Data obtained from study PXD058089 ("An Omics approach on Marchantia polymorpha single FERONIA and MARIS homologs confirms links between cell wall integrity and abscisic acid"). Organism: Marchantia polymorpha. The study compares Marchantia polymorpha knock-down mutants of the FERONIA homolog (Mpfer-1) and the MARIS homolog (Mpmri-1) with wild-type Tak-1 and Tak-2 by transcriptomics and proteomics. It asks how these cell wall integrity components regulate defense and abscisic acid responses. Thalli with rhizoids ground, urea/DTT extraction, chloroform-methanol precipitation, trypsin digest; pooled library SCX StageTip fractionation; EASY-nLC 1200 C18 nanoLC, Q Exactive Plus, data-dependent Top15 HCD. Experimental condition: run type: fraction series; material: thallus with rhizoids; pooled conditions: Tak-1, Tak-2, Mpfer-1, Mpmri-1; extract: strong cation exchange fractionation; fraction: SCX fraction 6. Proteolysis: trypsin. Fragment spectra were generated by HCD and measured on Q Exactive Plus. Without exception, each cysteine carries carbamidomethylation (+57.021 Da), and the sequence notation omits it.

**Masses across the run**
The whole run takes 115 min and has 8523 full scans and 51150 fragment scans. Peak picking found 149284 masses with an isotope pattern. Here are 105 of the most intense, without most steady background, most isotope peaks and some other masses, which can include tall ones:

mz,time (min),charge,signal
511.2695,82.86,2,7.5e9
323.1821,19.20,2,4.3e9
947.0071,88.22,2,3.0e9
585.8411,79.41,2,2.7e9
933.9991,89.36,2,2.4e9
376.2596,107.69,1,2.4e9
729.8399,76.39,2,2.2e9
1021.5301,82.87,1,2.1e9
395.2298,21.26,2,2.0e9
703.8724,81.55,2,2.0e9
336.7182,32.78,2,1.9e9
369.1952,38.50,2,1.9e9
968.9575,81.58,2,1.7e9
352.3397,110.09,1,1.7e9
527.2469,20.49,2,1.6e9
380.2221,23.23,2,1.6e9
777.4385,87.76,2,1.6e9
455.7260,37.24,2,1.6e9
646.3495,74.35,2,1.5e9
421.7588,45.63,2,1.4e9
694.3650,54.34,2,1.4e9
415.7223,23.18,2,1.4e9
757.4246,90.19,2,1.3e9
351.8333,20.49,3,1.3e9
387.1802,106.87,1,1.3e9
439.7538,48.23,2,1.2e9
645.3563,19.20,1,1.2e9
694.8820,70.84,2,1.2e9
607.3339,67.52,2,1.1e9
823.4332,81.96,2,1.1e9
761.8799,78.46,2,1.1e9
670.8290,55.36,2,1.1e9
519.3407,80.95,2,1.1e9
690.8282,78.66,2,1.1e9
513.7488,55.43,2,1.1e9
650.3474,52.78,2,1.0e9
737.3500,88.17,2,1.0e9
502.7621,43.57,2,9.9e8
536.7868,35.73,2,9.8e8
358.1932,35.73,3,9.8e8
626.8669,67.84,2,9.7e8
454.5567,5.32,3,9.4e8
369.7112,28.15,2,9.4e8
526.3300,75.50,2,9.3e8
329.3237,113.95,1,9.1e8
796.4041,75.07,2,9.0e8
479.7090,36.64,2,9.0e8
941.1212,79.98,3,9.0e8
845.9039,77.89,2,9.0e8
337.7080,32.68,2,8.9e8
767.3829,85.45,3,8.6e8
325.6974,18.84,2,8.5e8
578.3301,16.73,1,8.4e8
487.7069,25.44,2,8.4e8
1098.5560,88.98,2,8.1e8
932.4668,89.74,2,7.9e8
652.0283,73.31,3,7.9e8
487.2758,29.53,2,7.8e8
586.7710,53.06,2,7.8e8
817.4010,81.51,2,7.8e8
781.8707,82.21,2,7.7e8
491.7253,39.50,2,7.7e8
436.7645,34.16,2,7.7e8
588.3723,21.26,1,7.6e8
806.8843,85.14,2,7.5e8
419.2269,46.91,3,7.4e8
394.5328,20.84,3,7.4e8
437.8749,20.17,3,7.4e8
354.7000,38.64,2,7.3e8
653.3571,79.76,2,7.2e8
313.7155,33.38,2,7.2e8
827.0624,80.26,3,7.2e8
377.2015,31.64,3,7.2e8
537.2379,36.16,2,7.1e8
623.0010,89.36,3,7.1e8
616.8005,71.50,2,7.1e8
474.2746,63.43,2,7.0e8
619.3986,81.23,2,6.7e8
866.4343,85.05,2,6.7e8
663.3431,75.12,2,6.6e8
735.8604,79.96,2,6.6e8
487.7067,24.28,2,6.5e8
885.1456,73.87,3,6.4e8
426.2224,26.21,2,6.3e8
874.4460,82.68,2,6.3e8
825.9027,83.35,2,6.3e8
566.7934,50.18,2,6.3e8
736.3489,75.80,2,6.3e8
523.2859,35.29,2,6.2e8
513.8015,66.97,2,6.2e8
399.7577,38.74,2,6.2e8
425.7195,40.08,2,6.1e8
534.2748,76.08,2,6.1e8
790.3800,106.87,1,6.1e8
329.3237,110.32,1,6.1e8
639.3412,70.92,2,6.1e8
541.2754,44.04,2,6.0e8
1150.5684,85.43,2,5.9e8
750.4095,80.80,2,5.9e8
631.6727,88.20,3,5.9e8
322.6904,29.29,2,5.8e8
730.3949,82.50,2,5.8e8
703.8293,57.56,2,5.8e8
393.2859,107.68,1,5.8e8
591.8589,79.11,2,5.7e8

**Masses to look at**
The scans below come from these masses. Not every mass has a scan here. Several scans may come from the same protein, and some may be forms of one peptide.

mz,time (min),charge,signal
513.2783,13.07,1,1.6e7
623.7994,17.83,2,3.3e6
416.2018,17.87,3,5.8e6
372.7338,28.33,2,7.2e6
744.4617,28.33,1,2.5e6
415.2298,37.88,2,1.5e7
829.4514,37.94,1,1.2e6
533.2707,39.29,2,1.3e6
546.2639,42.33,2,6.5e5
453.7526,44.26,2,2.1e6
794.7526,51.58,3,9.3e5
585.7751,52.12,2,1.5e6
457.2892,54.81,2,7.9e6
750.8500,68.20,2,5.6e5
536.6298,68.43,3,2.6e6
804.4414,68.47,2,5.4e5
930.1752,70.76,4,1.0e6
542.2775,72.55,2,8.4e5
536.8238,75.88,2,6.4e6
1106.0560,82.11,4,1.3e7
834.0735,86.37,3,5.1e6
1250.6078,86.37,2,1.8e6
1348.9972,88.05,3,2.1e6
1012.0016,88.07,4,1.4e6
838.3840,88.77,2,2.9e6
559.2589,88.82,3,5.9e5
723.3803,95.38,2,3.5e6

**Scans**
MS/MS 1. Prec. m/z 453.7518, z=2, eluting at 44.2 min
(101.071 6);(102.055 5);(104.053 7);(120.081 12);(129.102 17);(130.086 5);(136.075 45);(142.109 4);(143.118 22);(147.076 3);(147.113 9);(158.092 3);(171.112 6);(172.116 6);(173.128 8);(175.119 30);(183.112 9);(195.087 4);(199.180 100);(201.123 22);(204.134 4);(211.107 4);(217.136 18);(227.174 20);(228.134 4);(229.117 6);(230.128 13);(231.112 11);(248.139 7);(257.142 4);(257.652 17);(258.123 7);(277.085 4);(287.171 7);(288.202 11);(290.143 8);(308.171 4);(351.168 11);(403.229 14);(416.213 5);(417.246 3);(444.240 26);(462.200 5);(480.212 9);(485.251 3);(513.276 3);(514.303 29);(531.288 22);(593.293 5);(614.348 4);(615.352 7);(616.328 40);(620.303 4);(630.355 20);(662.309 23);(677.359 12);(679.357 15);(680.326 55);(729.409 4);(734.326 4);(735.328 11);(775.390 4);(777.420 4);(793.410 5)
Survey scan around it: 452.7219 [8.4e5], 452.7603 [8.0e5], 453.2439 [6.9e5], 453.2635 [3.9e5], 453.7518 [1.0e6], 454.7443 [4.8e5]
Proposed sequence: LISLEM(ox)GK (secure)
Fragment matches: 102.055 (E immonium) | 104.053 (M immonium) | 129.102 (y1-H2O) | 130.086 (y1-NH3) | 147.113 (y1) | 199.180 (a2) | 204.134 (y2) | 227.174 (b2) | 287.171 (y3-CH4SO) | 351.168 (y3) | 416.213 (y4-CH4SO) | 462.200 (y4-H2O) | 480.212 (y4) | 593.293 (y5) | 616.328 (y6-CH4SO) | 662.309 (y6-H2O) | 680.326 (y6) | 729.409 (y7-CH4SO) | 793.410 (y7)

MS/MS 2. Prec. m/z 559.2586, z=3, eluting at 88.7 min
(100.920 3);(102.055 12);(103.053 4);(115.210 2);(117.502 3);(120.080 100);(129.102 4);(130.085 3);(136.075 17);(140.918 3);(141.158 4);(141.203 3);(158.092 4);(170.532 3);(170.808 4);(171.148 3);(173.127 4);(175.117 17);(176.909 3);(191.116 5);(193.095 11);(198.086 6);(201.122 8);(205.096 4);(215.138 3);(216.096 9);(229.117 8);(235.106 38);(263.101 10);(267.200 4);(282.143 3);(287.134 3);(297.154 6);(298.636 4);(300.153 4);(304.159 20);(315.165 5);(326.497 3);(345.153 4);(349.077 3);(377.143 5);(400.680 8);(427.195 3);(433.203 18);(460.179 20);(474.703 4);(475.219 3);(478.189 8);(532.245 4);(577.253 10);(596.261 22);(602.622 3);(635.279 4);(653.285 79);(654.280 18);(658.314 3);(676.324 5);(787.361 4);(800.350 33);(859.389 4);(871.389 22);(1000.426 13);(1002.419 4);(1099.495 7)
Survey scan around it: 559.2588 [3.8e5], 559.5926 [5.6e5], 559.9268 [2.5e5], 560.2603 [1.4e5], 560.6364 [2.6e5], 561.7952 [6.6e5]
Proposed sequence: DFNTVVEAFGYEER (secure)
Fragment matches: 102.055 (E immonium) | 120.080 (F immonium) | 136.075 (Y immonium) | 158.092 (y1-NH3) | 173.127 (internal-TV-CO) | 175.117 (y1) | 198.086 (internal-NT-H2O) | 201.122 (internal-TV) | 205.096 (internal-FG) | 216.096 (internal-NT) | 229.117 (internal-VE) | 235.106 (a2) | 263.101 (b2) | 282.143 (internal-VEA-H2O) | 287.134 (y2-NH3) | 297.154 (internal-NTV-H2O) | 298.636 (y4^2) | 300.153 (internal-VEA) | 304.159 (y2) | 315.165 (internal-NTV) | 377.143 (b3) | 400.680 (y6^2) | 427.195 (y7-H2O^2) | 433.203 (y3) | 460.179 (b4-H2O) | 478.189 (b4) | 577.253 (b5) | 596.261 (y4) | 635.279 (y5-H2O) | 653.285 (y5) | 658.314 (b6-H2O) | 676.324 (b6) | 787.361 (b7-H2O) | 800.350 (y6) | 871.389 (y7) | 1000.426 (y8) | 1099.495 (y9)

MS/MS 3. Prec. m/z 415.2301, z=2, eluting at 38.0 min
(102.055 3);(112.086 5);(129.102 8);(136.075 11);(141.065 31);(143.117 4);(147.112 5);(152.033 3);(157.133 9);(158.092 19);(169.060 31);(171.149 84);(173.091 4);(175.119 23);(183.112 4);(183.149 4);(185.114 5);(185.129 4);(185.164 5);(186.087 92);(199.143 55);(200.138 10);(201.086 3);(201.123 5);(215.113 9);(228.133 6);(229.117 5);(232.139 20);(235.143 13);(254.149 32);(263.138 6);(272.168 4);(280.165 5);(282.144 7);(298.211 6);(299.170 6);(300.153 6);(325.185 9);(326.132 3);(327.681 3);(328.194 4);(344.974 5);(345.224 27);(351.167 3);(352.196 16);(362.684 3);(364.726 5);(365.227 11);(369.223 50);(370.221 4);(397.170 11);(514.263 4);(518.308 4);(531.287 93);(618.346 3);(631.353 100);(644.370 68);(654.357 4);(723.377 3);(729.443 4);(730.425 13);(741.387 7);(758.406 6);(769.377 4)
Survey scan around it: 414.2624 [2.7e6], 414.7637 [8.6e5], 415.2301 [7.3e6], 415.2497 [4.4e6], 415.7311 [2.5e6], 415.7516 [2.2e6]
Proposed sequence: ANLDALGR (secure)
Fragment matches: 112.086 (R-NH3 immonium) | 157.133 (internal-AL-CO) | 158.092 (a2) | 169.060 (b2-NH3) | 175.119 (y1) | 185.129 (internal-AL) | 186.087 (b2) | 200.138 (internal-NL-CO) | 201.123 (internal-LD-CO) | 215.113 (y2-NH3) | 228.133 (internal-NL) | 229.117 (internal-LD) | 232.139 (y2) | 282.144 (b3-NH3) | 299.170 (b3) | 300.153 (internal-LDA) | 328.194 (y3-NH3) | 345.224 (y3) | 397.170 (b4-NH3) | 514.263 (y5-NH3) | 531.287 (y5) | 644.370 (y6) | 741.387 (y7-NH3) | 758.406 (y7)
Likely interfering peptide: VVVYPPR, 2+, precursor 415.25. Ions: 199.143 (b2) | 298.211 (b3) | 369.223 (y3) | 631.353 (y5) | 730.425 (y6)

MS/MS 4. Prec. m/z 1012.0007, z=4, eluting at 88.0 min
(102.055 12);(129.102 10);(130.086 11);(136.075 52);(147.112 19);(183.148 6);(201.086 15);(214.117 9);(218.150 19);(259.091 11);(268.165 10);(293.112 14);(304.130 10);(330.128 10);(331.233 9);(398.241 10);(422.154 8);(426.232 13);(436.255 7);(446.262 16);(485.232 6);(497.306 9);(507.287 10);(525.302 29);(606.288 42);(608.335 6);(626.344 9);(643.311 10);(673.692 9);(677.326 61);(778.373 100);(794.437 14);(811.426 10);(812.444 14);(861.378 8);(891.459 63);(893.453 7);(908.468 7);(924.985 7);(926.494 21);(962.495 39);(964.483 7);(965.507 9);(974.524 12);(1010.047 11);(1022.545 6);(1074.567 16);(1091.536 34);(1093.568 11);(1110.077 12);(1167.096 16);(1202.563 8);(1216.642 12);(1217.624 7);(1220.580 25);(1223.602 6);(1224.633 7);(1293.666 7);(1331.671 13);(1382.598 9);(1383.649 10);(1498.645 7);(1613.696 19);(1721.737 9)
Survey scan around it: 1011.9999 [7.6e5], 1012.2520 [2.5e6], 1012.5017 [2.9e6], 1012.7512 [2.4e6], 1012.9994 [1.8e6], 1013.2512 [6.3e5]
Proposed sequence: ASGPIVTSVNPSNNKPIATVAEANVDDYEEALTACDLAK (secure)
Fragment matches: 102.055 (E immonium) | 129.102 (y1-H2O) | 130.086 (y1-NH3) | 136.075 (Y immonium) | 147.112 (y1) | 201.086 (internal-AE) | 214.117 (internal-VN) | 218.150 (y2) | 259.091 (internal-EE) | 268.165 (internal-GPI) | 293.112 (internal-YE) | 330.128 (internal-VDD) | 331.233 (y3) | 398.241 (a5) | 422.154 (internal-YEE) | 426.232 (b5) | 446.262 (y4) | 497.306 (a6) | 507.287 (b6-H2O) | 525.302 (b6) | 606.288 (y5) | 608.335 (b7-H2O) | 626.344 (b7) | 677.326 (y6) | 778.373 (y7) | 794.437 (b9-H2O) | 812.444 (b9) | 891.459 (y8) | 908.468 (b10-H2O) | 924.985 (b19^2) | 926.494 (b10) | 962.495 (y9) | 965.507 (b20-H2O^2) | 974.524 (b20^2) | 1010.047 (b21^2) | 1074.567 (b22^2) | 1091.536 (y10) | 1110.077 (b23^2) | 1167.096 (b24^2) | 1202.563 (y11-H2O) | 1216.642 (b25^2) | 1220.580 (y11) | 1224.633 (b13) | 1331.671 (b27^2) | 1383.649 (y12) | 1613.696 (y14)

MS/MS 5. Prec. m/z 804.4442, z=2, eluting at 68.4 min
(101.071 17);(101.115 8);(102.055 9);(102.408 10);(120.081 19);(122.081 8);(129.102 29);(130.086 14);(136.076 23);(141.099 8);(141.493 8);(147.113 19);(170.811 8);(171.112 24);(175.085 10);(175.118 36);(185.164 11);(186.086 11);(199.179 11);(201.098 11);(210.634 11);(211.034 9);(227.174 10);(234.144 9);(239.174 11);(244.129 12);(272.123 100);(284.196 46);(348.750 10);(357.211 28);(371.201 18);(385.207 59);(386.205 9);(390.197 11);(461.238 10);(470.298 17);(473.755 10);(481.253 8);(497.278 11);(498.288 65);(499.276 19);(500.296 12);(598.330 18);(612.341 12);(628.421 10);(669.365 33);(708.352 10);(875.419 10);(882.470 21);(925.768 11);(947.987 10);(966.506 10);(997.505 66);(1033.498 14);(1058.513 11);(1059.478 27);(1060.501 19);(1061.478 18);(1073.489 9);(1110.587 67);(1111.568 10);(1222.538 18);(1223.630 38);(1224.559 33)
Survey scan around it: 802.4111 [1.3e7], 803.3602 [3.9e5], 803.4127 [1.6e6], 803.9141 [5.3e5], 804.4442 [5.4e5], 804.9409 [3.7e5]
Proposed sequence: GDVILIDNVAVQHSK (secure)
Fragment matches: 101.071 (Q immonium) | 129.102 (y1-H2O) | 130.086 (y1-NH3) | 147.113 (y1) | 171.112 (internal-VA) | 199.179 (internal-IL-CO) | 227.174 (internal-IL) | 234.144 (y2) | 244.129 (a3) | 272.123 (b3) | 357.211 (a4) | 371.201 (y3) | 385.207 (b4) | 470.298 (a5) | 481.253 (y4-H2O) | 498.288 (b5) | 598.330 (y5) | 612.341 (y11^2) | 669.365 (y6) | 882.470 (y8) | 997.505 (y9) | 1110.587 (y10)

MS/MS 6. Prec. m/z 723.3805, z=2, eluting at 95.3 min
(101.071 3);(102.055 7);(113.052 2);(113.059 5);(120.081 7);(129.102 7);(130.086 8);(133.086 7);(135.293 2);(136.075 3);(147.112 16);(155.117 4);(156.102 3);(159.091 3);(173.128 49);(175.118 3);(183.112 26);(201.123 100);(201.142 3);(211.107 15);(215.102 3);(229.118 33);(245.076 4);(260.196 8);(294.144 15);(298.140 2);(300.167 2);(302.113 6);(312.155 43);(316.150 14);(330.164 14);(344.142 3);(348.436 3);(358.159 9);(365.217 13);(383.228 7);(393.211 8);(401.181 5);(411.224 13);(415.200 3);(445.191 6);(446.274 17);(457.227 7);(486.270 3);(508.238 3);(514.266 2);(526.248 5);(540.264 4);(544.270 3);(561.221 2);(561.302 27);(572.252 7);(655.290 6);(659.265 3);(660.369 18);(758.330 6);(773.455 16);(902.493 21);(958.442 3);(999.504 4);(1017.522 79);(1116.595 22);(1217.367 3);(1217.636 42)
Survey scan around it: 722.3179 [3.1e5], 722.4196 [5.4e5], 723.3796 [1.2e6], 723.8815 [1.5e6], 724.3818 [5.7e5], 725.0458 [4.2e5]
Proposed sequence: EVTVDELVDWIK (secure)
Fragment matches: 102.055 (a1) | 129.102 (y1-H2O) | 130.086 (y1-NH3) | 147.112 (y1) | 159.091 (W immonium) | 201.123 (a2) | 211.107 (b2-H2O) | 215.102 (internal-VD) | 229.118 (b2) | 245.076 (internal-DE) | 260.196 (y2) | 298.140 (internal-TVD-H2O) | 302.113 (internal-DW) | 312.155 (b3-H2O) | 316.150 (internal-TVD) | 330.164 (b3) | 344.142 (internal-VDE) | 358.159 (internal-DEL) | 401.181 (internal-VDW) | 411.224 (b4-H2O) | 415.200 (internal-DWI) | 445.191 (internal-TVDE) | 446.274 (y3) | 457.227 (internal-VDEL) | 514.266 (internal-LVDW) | 526.248 (b5-H2O) | 561.302 (y4) | 655.290 (b6-H2O) | 660.369 (y5) | 773.455 (y6) | 902.493 (y7) | 999.504 (y8-H2O) | 1017.522 (y8) | 1116.595 (y9) | 1217.636 (y10)

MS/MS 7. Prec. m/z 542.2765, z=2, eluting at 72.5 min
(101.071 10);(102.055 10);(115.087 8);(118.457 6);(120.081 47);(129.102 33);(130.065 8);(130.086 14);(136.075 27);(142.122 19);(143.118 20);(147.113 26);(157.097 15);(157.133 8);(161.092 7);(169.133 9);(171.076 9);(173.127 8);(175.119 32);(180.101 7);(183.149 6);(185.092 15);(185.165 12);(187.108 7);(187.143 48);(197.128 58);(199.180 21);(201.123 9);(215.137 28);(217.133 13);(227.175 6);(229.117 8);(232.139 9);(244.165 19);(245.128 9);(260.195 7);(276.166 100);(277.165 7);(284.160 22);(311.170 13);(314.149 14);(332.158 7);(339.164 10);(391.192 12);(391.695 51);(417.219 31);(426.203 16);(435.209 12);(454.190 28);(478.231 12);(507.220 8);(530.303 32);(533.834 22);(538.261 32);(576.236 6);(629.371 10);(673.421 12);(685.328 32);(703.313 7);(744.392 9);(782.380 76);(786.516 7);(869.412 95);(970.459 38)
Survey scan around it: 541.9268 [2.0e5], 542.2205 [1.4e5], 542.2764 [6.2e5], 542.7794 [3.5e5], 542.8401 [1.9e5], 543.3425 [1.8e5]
Proposed sequence: ITSPFFDTR (secure)
Fragment matches: 120.081 (F immonium) | 157.097 (internal-SP-CO) | 175.119 (y1) | 185.092 (internal-SP) | 187.143 (a2) | 197.128 (b2-H2O) | 215.137 (b2) | 217.133 (internal-PF-CO) | 245.128 (internal-PF) | 276.166 (y2) | 284.160 (b3-H2O) | 314.149 (internal-SPF-H2O) | 332.158 (internal-SPF) | 391.192 (y3) | 391.695 (y6^2) | 426.203 (y7-H2O^2) | 435.209 (y7^2) | 507.220 (internal-PFFD) | 538.261 (y4) | 685.328 (y5) | 782.380 (y6) | 869.412 (y7) | 970.459 (y8)

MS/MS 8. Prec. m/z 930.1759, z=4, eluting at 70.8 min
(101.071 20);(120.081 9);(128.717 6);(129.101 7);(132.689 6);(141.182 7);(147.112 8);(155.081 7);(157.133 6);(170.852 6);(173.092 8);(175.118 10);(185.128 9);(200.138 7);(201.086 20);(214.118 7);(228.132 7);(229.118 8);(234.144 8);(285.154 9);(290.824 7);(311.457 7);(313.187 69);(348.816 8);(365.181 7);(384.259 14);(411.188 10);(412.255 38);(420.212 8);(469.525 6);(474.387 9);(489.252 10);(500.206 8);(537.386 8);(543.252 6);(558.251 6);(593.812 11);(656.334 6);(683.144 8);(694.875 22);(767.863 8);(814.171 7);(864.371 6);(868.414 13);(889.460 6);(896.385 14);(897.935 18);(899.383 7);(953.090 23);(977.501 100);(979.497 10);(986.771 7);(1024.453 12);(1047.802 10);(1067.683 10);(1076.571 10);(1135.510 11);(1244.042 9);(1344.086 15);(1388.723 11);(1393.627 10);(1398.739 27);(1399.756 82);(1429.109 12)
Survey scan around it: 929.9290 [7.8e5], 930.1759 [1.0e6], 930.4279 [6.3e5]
Proposed sequence: unidentified

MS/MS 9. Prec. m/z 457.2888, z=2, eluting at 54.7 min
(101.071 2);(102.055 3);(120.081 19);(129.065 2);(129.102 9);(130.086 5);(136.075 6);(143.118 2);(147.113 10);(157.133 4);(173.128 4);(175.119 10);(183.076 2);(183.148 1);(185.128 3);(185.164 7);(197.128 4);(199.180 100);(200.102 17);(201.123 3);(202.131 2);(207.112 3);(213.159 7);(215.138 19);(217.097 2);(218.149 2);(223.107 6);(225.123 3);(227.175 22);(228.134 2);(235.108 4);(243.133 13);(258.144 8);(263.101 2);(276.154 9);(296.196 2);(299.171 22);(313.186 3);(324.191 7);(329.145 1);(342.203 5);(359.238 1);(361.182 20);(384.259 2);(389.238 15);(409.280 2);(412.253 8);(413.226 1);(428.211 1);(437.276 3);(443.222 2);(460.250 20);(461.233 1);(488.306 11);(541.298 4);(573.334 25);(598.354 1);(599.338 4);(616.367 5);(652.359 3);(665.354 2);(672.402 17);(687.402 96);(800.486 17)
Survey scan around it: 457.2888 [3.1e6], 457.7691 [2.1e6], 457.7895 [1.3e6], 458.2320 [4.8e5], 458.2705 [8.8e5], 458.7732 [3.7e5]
Proposed sequence: LIAQVLEK (secure)
Fragment matches: 101.071 (Q immonium) | 102.055 (E immonium) | 129.102 (y1-H2O) | 130.086 (y1-NH3) | 147.113 (y1) | 157.133 (internal-IA-CO) | 185.128 (internal-IA) | 185.164 (internal-VL-CO) | 199.180 (a2) | 200.102 (internal-AQ) | 213.159 (internal-VL) | 215.138 (internal-LE-CO) | 225.123 (internal-LE-H2O) | 227.175 (b2) | 228.134 (internal-QV) | 243.133 (internal-LE) | 258.144 (y2-H2O) | 276.154 (y2) | 299.171 (internal-AQV) | 313.186 (internal-IAQ) | 324.191 (internal-VLE-H2O) | 342.203 (internal-VLE) | 389.238 (y3) | 412.253 (internal-IAQV) | 488.306 (y4) | 598.354 (y5-H2O) | 599.338 (y5-NH3) | 616.367 (y5) | 687.402 (y6) | 800.486 (y7)

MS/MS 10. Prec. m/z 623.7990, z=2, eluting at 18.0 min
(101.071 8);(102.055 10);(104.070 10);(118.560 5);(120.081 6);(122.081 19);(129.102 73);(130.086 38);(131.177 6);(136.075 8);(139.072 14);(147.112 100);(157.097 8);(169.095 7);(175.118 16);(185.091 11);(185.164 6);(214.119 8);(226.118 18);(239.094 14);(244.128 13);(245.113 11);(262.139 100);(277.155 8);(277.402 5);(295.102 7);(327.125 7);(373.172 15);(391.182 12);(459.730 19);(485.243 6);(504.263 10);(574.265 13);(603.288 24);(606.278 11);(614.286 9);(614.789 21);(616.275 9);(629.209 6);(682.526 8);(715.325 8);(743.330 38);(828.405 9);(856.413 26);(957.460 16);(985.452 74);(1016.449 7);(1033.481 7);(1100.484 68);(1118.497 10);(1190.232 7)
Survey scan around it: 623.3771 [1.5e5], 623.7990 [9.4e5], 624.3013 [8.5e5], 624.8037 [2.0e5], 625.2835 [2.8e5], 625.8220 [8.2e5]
Proposed sequence: VNDREELEDK (secure)
Fragment matches: 102.055 (E immonium) | 129.102 (y1-H2O) | 130.086 (y1-NH3) | 147.112 (y1) | 214.119 (b2) | 244.128 (y2-H2O) | 245.113 (y2-NH3) | 262.139 (y2) | 373.172 (y3-H2O) | 391.182 (y3) | 459.730 (y7^2) | 485.243 (b4) | 504.263 (y4) | 574.265 (y9^2) | 614.286 (b5) | 614.789 (parent-H2O^2) | 616.275 (y5-NH3) | 743.330 (b6) | 856.413 (b7) | 957.460 (a8) | 985.452 (b8) | 1016.449 (y8-NH3) | 1033.481 (y8) | 1100.484 (b9)

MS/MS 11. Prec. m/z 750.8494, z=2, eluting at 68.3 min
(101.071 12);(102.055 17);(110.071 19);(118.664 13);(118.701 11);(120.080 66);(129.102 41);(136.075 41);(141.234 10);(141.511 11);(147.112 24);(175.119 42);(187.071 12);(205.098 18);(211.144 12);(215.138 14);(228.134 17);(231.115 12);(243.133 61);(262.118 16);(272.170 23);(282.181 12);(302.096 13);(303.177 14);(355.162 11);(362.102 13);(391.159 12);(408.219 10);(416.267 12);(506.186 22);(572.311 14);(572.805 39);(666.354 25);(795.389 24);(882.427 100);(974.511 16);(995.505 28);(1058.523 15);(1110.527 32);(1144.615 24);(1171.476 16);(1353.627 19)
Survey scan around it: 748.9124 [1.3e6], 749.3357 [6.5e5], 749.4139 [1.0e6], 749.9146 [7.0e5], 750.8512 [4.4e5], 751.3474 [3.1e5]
Proposed sequence: FGGEDLSESYIQR (secure)
Fragment matches: 101.071 (Q immonium) | 102.055 (E immonium) | 120.080 (F immonium) | 136.075 (Y immonium) | 175.119 (y1) | 187.071 (internal-GE) | 205.098 (b2) | 262.118 (b3) | 302.096 (internal-GED) | 303.177 (y2) | 391.159 (b4) | 416.267 (y3) | 506.186 (b5) | 666.354 (y5) | 795.389 (y6) | 882.427 (y7) | 995.505 (y8) | 1110.527 (y9) | 1353.627 (y12)

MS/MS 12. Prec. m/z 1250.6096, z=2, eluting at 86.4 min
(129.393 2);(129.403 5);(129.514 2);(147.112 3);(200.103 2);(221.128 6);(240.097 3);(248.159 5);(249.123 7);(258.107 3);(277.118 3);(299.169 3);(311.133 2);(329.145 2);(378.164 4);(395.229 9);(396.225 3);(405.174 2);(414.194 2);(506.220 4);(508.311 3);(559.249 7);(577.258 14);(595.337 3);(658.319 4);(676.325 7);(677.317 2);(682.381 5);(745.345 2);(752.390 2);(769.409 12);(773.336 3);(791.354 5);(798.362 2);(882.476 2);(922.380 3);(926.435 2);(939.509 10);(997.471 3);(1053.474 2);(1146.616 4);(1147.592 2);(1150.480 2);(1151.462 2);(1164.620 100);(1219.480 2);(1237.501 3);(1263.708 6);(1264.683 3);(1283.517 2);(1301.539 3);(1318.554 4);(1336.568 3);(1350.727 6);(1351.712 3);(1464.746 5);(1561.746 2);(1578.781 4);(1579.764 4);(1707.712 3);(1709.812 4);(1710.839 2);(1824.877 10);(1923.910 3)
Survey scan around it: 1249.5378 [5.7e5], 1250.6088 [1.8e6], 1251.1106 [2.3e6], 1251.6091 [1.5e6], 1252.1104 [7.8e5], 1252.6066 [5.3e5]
Proposed sequence: TFEQAVDMNNSVPQGLSSSIFTK (secure)
Fragment matches: 147.112 (y1) | 200.103 (internal-QA) | 221.128 (a2) | 240.097 (internal-EQ-H2O) | 248.159 (y2) | 249.123 (b2) | 258.107 (internal-EQ) | 277.118 (internal-FE) | 299.169 (internal-QAV) | 311.133 (internal-EQA-H2O) | 329.145 (internal-EQA) | 378.164 (b3) | 395.229 (y3) | 396.225 (internal-PQGL) | 405.174 (internal-FEQ) | 414.194 (internal-QAVD) | 506.220 (b4) | 508.311 (y4) | 559.249 (b5-H2O) | 577.258 (b5) | 595.337 (y5) | 658.319 (b6-H2O) | 676.325 (b6) | 682.381 (y6) | 752.390 (y7-NH3) | 769.409 (y7) | 773.336 (b7-H2O) | 791.354 (b7) | 882.476 (y8) | 922.380 (b8) | 939.509 (y9) | 1146.616 (y11-H2O) | 1147.592 (y11-NH3) | 1150.480 (b10) | 1164.620 (y11) | 1219.480 (b11-H2O) | 1237.501 (b11) | 1263.708 (y12) | 1318.554 (b12-H2O) | 1336.568 (b12) | 1350.727 (y13) | 1464.746 (y14) | 1561.746 (y15-NH3) | 1578.781 (y15) | 1709.812 (y16) | 1824.877 (y17) | 1923.910 (y18)

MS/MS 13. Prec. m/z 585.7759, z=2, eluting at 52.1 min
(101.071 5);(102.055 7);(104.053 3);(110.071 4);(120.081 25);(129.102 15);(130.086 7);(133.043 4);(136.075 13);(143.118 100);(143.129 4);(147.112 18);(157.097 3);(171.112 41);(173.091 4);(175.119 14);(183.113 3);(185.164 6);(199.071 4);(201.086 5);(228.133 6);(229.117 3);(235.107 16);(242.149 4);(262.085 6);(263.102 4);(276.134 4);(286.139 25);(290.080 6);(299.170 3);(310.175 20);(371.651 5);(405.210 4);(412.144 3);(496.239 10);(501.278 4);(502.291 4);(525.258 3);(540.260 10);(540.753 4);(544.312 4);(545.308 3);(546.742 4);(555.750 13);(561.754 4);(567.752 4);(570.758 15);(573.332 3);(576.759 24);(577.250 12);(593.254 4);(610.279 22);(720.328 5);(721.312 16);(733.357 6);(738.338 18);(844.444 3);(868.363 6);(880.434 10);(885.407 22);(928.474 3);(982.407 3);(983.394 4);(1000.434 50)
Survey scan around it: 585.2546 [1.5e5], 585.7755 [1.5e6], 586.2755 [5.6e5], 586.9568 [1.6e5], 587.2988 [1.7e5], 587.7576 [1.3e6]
Proposed sequence: GLDFQNGEYK (secure)
Fragment matches: 101.071 (Q immonium) | 102.055 (E immonium) | 120.081 (F immonium) | 129.102 (y1-H2O) | 130.086 (y1-NH3) | 136.075 (Y immonium) | 143.118 (a2) | 147.112 (y1) | 171.112 (b2) | 229.117 (internal-LD) | 235.107 (internal-DF-CO) | 263.102 (internal-DF) | 276.134 (internal-FQ) | 286.139 (b3) | 310.175 (y2) | 496.239 (y4) | 593.254 (y5-NH3) | 610.279 (y5) | 720.328 (y6-H2O) | 721.312 (y6-NH3) | 738.338 (y6) | 885.407 (y7) | 1000.434 (y8)

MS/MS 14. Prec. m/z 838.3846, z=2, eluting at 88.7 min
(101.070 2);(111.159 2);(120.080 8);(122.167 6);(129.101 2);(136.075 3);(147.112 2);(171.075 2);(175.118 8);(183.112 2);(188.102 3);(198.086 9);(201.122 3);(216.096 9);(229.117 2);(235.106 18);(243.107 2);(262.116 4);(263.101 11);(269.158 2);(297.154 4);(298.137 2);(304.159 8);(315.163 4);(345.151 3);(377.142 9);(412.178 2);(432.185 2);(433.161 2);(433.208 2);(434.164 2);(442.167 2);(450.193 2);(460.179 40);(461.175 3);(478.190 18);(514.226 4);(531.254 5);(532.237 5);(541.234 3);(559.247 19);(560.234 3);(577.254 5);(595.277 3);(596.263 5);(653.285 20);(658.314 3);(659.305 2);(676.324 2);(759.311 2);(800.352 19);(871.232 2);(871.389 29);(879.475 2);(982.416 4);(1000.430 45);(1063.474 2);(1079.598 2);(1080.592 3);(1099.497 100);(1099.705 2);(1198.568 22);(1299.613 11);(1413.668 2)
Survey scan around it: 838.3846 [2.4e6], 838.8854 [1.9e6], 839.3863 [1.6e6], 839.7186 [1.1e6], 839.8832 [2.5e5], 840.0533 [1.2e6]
The same neutral mass as scan 2, at another charge and at about the same time. Shared peaks include scan 2's y1, y2, y4, y5, y6, y7, y8 and y9.
Proposed sequence: DFNTVVEAFGYEER (secure)
Fragment matches: 120.080 (F immonium) | 136.075 (Y immonium) | 175.118 (y1) | 183.112 (internal-TV-H2O) | 188.102 (internal-NT-CO) | 198.086 (internal-NT-H2O) | 201.122 (internal-TV) | 216.096 (internal-NT) | 229.117 (internal-VE) | 235.106 (a2) | 262.116 (internal-FN) | 263.101 (b2) | 297.154 (internal-NTV-H2O) | 304.159 (y2) | 315.163 (internal-NTV) | 377.142 (b3) | 450.193 (a4) | 460.179 (b4-H2O) | 478.190 (b4) | 559.247 (b5-H2O) | 560.234 (b5-NH3) | 577.254 (b5) | 596.263 (y4) | 653.285 (y5) | 658.314 (b6-H2O) | 659.305 (b6-NH3) | 676.324 (b6) | 800.352 (y6) | 871.389 (y7) | 982.416 (y8-H2O) | 1000.430 (y8) | 1063.474 (b10-NH3) | 1099.497 (y9) | 1198.568 (y10) | 1299.613 (y11)

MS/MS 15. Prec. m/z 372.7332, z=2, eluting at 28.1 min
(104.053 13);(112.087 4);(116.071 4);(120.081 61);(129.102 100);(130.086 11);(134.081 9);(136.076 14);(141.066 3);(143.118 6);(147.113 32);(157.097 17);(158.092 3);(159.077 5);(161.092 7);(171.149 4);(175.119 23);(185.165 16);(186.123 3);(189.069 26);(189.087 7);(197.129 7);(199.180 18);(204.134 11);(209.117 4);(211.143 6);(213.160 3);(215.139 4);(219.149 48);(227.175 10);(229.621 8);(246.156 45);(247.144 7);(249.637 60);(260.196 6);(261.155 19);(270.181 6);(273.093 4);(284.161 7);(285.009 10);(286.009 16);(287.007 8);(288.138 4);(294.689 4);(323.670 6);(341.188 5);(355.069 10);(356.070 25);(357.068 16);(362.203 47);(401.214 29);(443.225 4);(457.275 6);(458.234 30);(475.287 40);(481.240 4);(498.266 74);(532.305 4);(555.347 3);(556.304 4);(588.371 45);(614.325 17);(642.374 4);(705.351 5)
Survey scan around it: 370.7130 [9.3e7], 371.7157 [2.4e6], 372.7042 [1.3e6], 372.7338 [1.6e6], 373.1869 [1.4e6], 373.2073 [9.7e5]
Proposed sequence: GVILTGGK (secure)
Fragment matches: 129.102 (a2) | 130.086 (y1-NH3) | 147.113 (y1) | 157.097 (b2) | 186.123 (y2-H2O) | 204.134 (y2) | 261.155 (y3) | 270.181 (b3) | 294.689 (y6^2) | 362.203 (y4) | 457.275 (y5-H2O) | 475.287 (y5) | 588.371 (y6)

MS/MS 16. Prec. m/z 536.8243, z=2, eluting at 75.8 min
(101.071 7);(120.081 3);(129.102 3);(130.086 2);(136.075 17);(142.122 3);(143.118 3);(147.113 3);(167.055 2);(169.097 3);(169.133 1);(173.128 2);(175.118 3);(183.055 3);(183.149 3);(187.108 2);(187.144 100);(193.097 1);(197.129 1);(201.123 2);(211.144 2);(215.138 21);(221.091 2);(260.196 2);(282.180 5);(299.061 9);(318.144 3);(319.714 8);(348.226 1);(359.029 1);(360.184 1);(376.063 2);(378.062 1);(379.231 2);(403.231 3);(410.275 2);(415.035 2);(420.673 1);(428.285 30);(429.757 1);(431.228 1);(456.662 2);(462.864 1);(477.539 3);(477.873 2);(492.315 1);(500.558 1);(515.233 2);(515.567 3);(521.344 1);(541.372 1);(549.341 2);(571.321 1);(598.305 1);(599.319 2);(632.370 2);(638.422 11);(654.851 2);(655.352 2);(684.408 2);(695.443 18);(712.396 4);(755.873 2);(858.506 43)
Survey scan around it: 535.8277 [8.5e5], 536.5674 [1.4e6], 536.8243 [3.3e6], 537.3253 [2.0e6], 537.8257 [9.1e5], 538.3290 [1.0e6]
Proposed sequence: TIYGPLPALK (secure)
Fragment matches: 129.102 (y1-H2O) | 130.086 (y1-NH3) | 136.075 (Y immonium) | 147.113 (y1) | 169.097 (internal-PA) | 183.149 (internal-PL-CO) | 187.144 (a2) | 193.097 (internal-YG-CO) | 197.129 (b2-H2O) | 211.144 (internal-PL) | 215.138 (b2) | 221.091 (internal-YG) | 260.196 (y2) | 282.180 (internal-LPA) | 318.144 (internal-YGP) | 319.714 (y6^2) | 348.226 (y7^2) | 379.231 (internal-PLPA) | 410.275 (y4-H2O) | 428.285 (y4) | 429.757 (y8^2) | 431.228 (internal-IYGP) | 492.315 (internal-PLPAL) | 541.372 (y5) | 638.422 (y6) | 695.443 (y7) | 858.506 (y8)

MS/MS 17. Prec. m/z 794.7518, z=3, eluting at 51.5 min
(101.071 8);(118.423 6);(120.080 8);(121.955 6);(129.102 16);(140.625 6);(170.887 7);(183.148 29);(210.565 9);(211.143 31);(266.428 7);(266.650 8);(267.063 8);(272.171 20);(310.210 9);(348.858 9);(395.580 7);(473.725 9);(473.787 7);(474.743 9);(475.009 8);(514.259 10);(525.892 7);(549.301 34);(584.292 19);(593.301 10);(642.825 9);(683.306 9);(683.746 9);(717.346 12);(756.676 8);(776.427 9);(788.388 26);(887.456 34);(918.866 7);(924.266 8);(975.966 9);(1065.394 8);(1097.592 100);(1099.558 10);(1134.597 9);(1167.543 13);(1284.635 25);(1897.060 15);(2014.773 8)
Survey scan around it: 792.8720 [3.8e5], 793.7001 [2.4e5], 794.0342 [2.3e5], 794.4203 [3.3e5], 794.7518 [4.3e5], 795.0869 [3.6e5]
Proposed sequence: VKQEQQQSAASVPIVASTQEPR isolated at M+1 (probable)
Fragment matches: 101.071 (Q immonium) | 211.143 (b2-NH3) | 272.171 (y2) | 310.210 (internal-VPI) | 514.259 (b9^2) | 549.301 (y10^2) | 584.292 (b11-H2O^2) | 593.301 (b11^2) | 642.825 (b12^2) | 717.346 (y6) | 788.388 (y7) | 887.456 (y8) | 1097.592 (y10) | 1284.635 (b12)

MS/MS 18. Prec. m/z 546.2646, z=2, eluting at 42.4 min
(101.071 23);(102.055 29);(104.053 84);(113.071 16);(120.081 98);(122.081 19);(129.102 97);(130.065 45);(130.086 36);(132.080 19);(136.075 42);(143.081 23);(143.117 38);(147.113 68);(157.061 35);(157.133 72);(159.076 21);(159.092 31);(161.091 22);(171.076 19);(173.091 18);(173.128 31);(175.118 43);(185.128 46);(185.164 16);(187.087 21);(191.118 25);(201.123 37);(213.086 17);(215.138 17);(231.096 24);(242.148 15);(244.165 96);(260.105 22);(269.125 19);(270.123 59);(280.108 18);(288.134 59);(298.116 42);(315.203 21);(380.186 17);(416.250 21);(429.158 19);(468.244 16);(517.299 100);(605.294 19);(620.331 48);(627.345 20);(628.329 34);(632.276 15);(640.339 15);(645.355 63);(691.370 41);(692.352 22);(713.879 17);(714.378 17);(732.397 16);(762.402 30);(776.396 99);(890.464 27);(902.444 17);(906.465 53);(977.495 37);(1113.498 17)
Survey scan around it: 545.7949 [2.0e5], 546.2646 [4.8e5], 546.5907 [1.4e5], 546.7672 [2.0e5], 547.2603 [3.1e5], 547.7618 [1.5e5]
Proposed sequence: EWMQTTAPK (secure)
Fragment matches: 101.071 (Q immonium) | 102.055 (a1) | 104.053 (M immonium) | 129.102 (y1-H2O) | 130.086 (y1-NH3) | 147.113 (y1) | 159.092 (W immonium) | 244.165 (y2) | 288.134 (a2) | 298.116 (b2-H2O) | 315.203 (y3) | 380.186 (y7-NH3^2) | 416.250 (y4) | 429.158 (b3-H2O) | 517.299 (y5) | 627.345 (y6-H2O) | 628.329 (y6-NH3) | 645.355 (y6) | 776.396 (y7)

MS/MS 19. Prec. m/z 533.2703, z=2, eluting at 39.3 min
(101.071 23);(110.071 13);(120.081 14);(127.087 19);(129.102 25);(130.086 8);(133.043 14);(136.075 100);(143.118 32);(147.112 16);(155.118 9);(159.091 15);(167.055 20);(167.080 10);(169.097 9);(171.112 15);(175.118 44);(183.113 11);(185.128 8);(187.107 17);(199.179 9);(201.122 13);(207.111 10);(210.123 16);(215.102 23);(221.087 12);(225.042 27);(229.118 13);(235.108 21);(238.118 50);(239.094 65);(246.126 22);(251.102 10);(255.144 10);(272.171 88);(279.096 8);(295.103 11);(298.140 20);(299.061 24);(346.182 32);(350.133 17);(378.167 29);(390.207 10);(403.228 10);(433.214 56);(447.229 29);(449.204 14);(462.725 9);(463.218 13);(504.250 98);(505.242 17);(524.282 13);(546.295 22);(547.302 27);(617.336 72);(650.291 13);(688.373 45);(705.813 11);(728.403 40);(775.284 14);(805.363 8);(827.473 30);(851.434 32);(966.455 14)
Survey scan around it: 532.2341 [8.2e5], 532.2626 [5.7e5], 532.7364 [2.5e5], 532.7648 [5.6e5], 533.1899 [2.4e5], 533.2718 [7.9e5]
Proposed sequence: VDYALASGGGR (secure)
Fragment matches: 136.075 (Y immonium) | 175.118 (y1) | 187.107 (a2) | 215.102 (b2) | 346.182 (y4) | 350.133 (internal-DYA) | 378.167 (b3) | 433.214 (y5) | 449.204 (b4) | 463.218 (internal-DYAL) | 504.250 (y6) | 617.336 (y7) | 688.373 (y8) | 851.434 (y9) | 966.455 (y10)

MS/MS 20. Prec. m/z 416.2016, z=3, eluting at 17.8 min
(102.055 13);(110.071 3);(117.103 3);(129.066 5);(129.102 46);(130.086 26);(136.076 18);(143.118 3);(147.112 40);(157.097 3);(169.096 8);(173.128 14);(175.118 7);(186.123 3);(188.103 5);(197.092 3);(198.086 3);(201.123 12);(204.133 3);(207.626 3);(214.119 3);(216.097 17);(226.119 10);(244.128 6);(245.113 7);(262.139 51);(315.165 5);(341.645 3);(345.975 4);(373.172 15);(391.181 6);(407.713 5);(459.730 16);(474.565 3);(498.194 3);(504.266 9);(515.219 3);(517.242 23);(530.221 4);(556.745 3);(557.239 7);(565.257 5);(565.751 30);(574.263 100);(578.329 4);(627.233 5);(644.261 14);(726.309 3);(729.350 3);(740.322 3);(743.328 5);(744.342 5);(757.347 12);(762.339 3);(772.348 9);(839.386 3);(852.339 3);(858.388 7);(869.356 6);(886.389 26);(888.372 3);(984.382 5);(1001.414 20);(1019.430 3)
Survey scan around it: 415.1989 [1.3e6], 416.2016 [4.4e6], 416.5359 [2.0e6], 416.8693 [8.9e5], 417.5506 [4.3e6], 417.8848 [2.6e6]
The same neutral mass as scan 10, in a different charge state and at about the same time. Shared peaks include that scan's b2, b6, y1, y2, y3, y4, y7^2 and y9^2.
Proposed sequence: VNDREELEDK (secure)
Fragment matches: 102.055 (E immonium) | 129.102 (y1-H2O) | 130.086 (y1-NH3) | 147.112 (y1) | 186.123 (a2) | 197.092 (b2-NH3) | 214.119 (b2) | 244.128 (y2-H2O) | 245.113 (y2-NH3) | 262.139 (y2) | 373.172 (y3-H2O) | 391.181 (y3) | 459.730 (y7^2) | 504.266 (y4) | 515.219 (internal-NDRE) | 517.242 (y8^2) | 530.221 (internal-DREE) | 565.257 (y9-H2O^2) | 565.751 (y9-NH3^2) | 574.263 (y9^2) | 726.309 (b6-NH3) | 743.328 (b6) | 744.342 (y6-H2O) | 839.386 (b7-NH3)

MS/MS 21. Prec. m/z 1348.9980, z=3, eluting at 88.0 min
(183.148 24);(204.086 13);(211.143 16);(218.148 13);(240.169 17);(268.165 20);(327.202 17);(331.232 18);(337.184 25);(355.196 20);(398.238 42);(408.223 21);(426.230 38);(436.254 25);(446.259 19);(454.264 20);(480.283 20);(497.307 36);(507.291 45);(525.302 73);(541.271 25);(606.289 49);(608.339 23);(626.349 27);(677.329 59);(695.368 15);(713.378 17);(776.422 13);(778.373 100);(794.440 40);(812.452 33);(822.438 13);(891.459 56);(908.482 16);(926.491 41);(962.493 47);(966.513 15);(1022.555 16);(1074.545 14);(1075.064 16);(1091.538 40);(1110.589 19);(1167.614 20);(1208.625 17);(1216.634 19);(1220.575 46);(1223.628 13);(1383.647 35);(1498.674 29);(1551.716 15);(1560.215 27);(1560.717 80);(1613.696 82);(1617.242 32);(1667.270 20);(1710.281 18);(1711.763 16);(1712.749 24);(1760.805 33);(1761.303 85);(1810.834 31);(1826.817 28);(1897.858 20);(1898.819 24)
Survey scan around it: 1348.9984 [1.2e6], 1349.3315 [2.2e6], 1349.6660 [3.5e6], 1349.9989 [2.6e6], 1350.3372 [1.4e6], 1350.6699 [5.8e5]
The same neutral mass as scan 4, at another charge and at about the same time. Recurring here: scan 4's y6, y7, y8, y9, y10, y11, y12 and y14.
Proposed sequence: ASGPIVTSVNPSNNKPIATVAEANVDDYEEALTACDLAK (secure)
Fragment matches: 183.148 (internal-PI-CO) | 211.143 (internal-PI) | 218.148 (y2) | 268.165 (internal-GPI) | 331.232 (y3) | 355.196 (internal-SGPI) | 398.238 (a5) | 408.223 (b5-H2O) | 426.230 (b5) | 446.259 (y4) | 497.307 (a6) | 507.291 (b6-H2O) | 525.302 (b6) | 541.271 (internal-PSNNK) | 606.289 (y5) | 608.339 (b7-H2O) | 626.349 (b7) | 677.329 (y6) | 695.368 (b8-H2O) | 713.378 (b8) | 778.373 (y7) | 794.440 (b9-H2O) | 812.452 (b9) | 891.459 (y8) | 908.482 (b10-H2O) | 926.491 (b10) | 962.493 (y9) | 1091.538 (y10) | 1110.589 (b12) | 1216.634 (b25^2) | 1220.575 (y11) | 1383.647 (y12) | 1498.674 (y13) | 1551.716 (y29-NH3^2) | 1560.215 (y29^2) | 1560.717 (y29^2 M+1) | 1613.696 (y14) | 1617.242 (y30^2) | 1712.749 (y15) | 1826.817 (y16) | 1897.858 (y17)

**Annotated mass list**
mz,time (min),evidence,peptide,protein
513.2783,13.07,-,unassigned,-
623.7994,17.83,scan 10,VNDREELEDK,TauD/TfdA-like domain-containing protein (A0A176W2M6)
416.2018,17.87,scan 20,VNDREELEDK,TauD/TfdA-like domain-containing protein (A0A176W2M6)
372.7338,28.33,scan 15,GVILTGGK,aldehyde dehydrogenase (NAD(+)) (A0A176WSL2)
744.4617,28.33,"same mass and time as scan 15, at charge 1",GVILTGGK,aldehyde dehydrogenase (NAD(+)) (A0A176WSL2)
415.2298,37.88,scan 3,ANLDALGR,aldehyde dehydrogenase (NAD(+)) (A0A176WSL2)
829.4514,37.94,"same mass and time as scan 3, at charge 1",ANLDALGR,aldehyde dehydrogenase (NAD(+)) (A0A176WSL2)
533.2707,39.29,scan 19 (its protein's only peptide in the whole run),VDYALASGGGR,SUN domain-containing protein (A0AAF6BE61) (rests on one peptide)
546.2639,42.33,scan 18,EWMQTTAPK,aldehyde dehydrogenase (NAD(+)) (A0A176WSL2)
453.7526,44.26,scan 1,LISLEM(ox)GK,aldehyde dehydrogenase (NAD(+)) (A0A176WSL2)
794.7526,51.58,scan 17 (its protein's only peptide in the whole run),VKQEQQQSAASVPIVASTQEPR isolated at M+1,DUF4378 domain-containing protein (A0A176W2H5) (rests on one peptide)
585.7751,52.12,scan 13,GLDFQNGEYK,aldehyde dehydrogenase (NAD(+)) (A0A176WSL2)
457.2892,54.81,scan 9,LIAQVLEK,aldehyde dehydrogenase (NAD(+)) (A0A176WSL2)
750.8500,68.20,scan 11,FGGEDLSESYIQR,TauD/TfdA-like domain-containing protein (A0A176W2M6)
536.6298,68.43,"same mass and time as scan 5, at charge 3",GDVILIDNVAVQHSK,TauD/TfdA-like domain-containing protein (A0A176W2M6)
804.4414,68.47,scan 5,GDVILIDNVAVQHSK,TauD/TfdA-like domain-containing protein (A0A176W2M6)
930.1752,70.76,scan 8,unassigned,-
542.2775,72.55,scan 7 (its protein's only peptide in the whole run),ITSPFFDTR,Trafficking protein particle complex subunit (A0AAF6BLF2) (rests on one peptide)
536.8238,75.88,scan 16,TIYGPLPALK,TauD/TfdA-like domain-containing protein (A0A176W2M6)
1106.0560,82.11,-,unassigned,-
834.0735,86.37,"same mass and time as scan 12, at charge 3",TFEQAVDMNNSVPQGLSSSIFTK,aldehyde dehydrogenase (NAD(+)) (A0A176WSL2)
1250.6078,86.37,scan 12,TFEQAVDMNNSVPQGLSSSIFTK,aldehyde dehydrogenase (NAD(+)) (A0A176WSL2)
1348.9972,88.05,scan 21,ASGPIVTSVNPSNNKPIATVAEANVDDYEEALTACDLAK,aldehyde dehydrogenase (NAD(+)) (A0A176WSL2)
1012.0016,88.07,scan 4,ASGPIVTSVNPSNNKPIATVAEANVDDYEEALTACDLAK,aldehyde dehydrogenase (NAD(+)) (A0A176WSL2)
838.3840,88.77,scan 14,DFNTVVEAFGYEER,TauD/TfdA-like domain-containing protein (A0A176W2M6)
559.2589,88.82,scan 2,DFNTVVEAFGYEER,TauD/TfdA-like domain-containing protein (A0A176W2M6)
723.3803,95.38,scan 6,EVTVDELVDWIK,TauD/TfdA-like domain-containing protein (A0A176W2M6)

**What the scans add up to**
- Scans 1, 3, 4, 9, 12, 13, 15, 18 and 21: 8 peptides of aldehyde dehydrogenase (NAD(+)) (AXG93_2782s1170, A0A176WSL2). These scans cover residues 2-11, 33-71, 73-81, 95-110, 205-212, 365-372 and 411-433 of its 511 residues.
- Scans 2, 5, 6, 10, 11, 14, 16 and 20: 6 peptides of TauD/TfdA-like domain-containing protein (AXG93_815s1170, A0A176W2M6). These scans cover residues 34-45, 73-86, 178-190, 198-207, 227-236 and 305-319 of its 436 residues.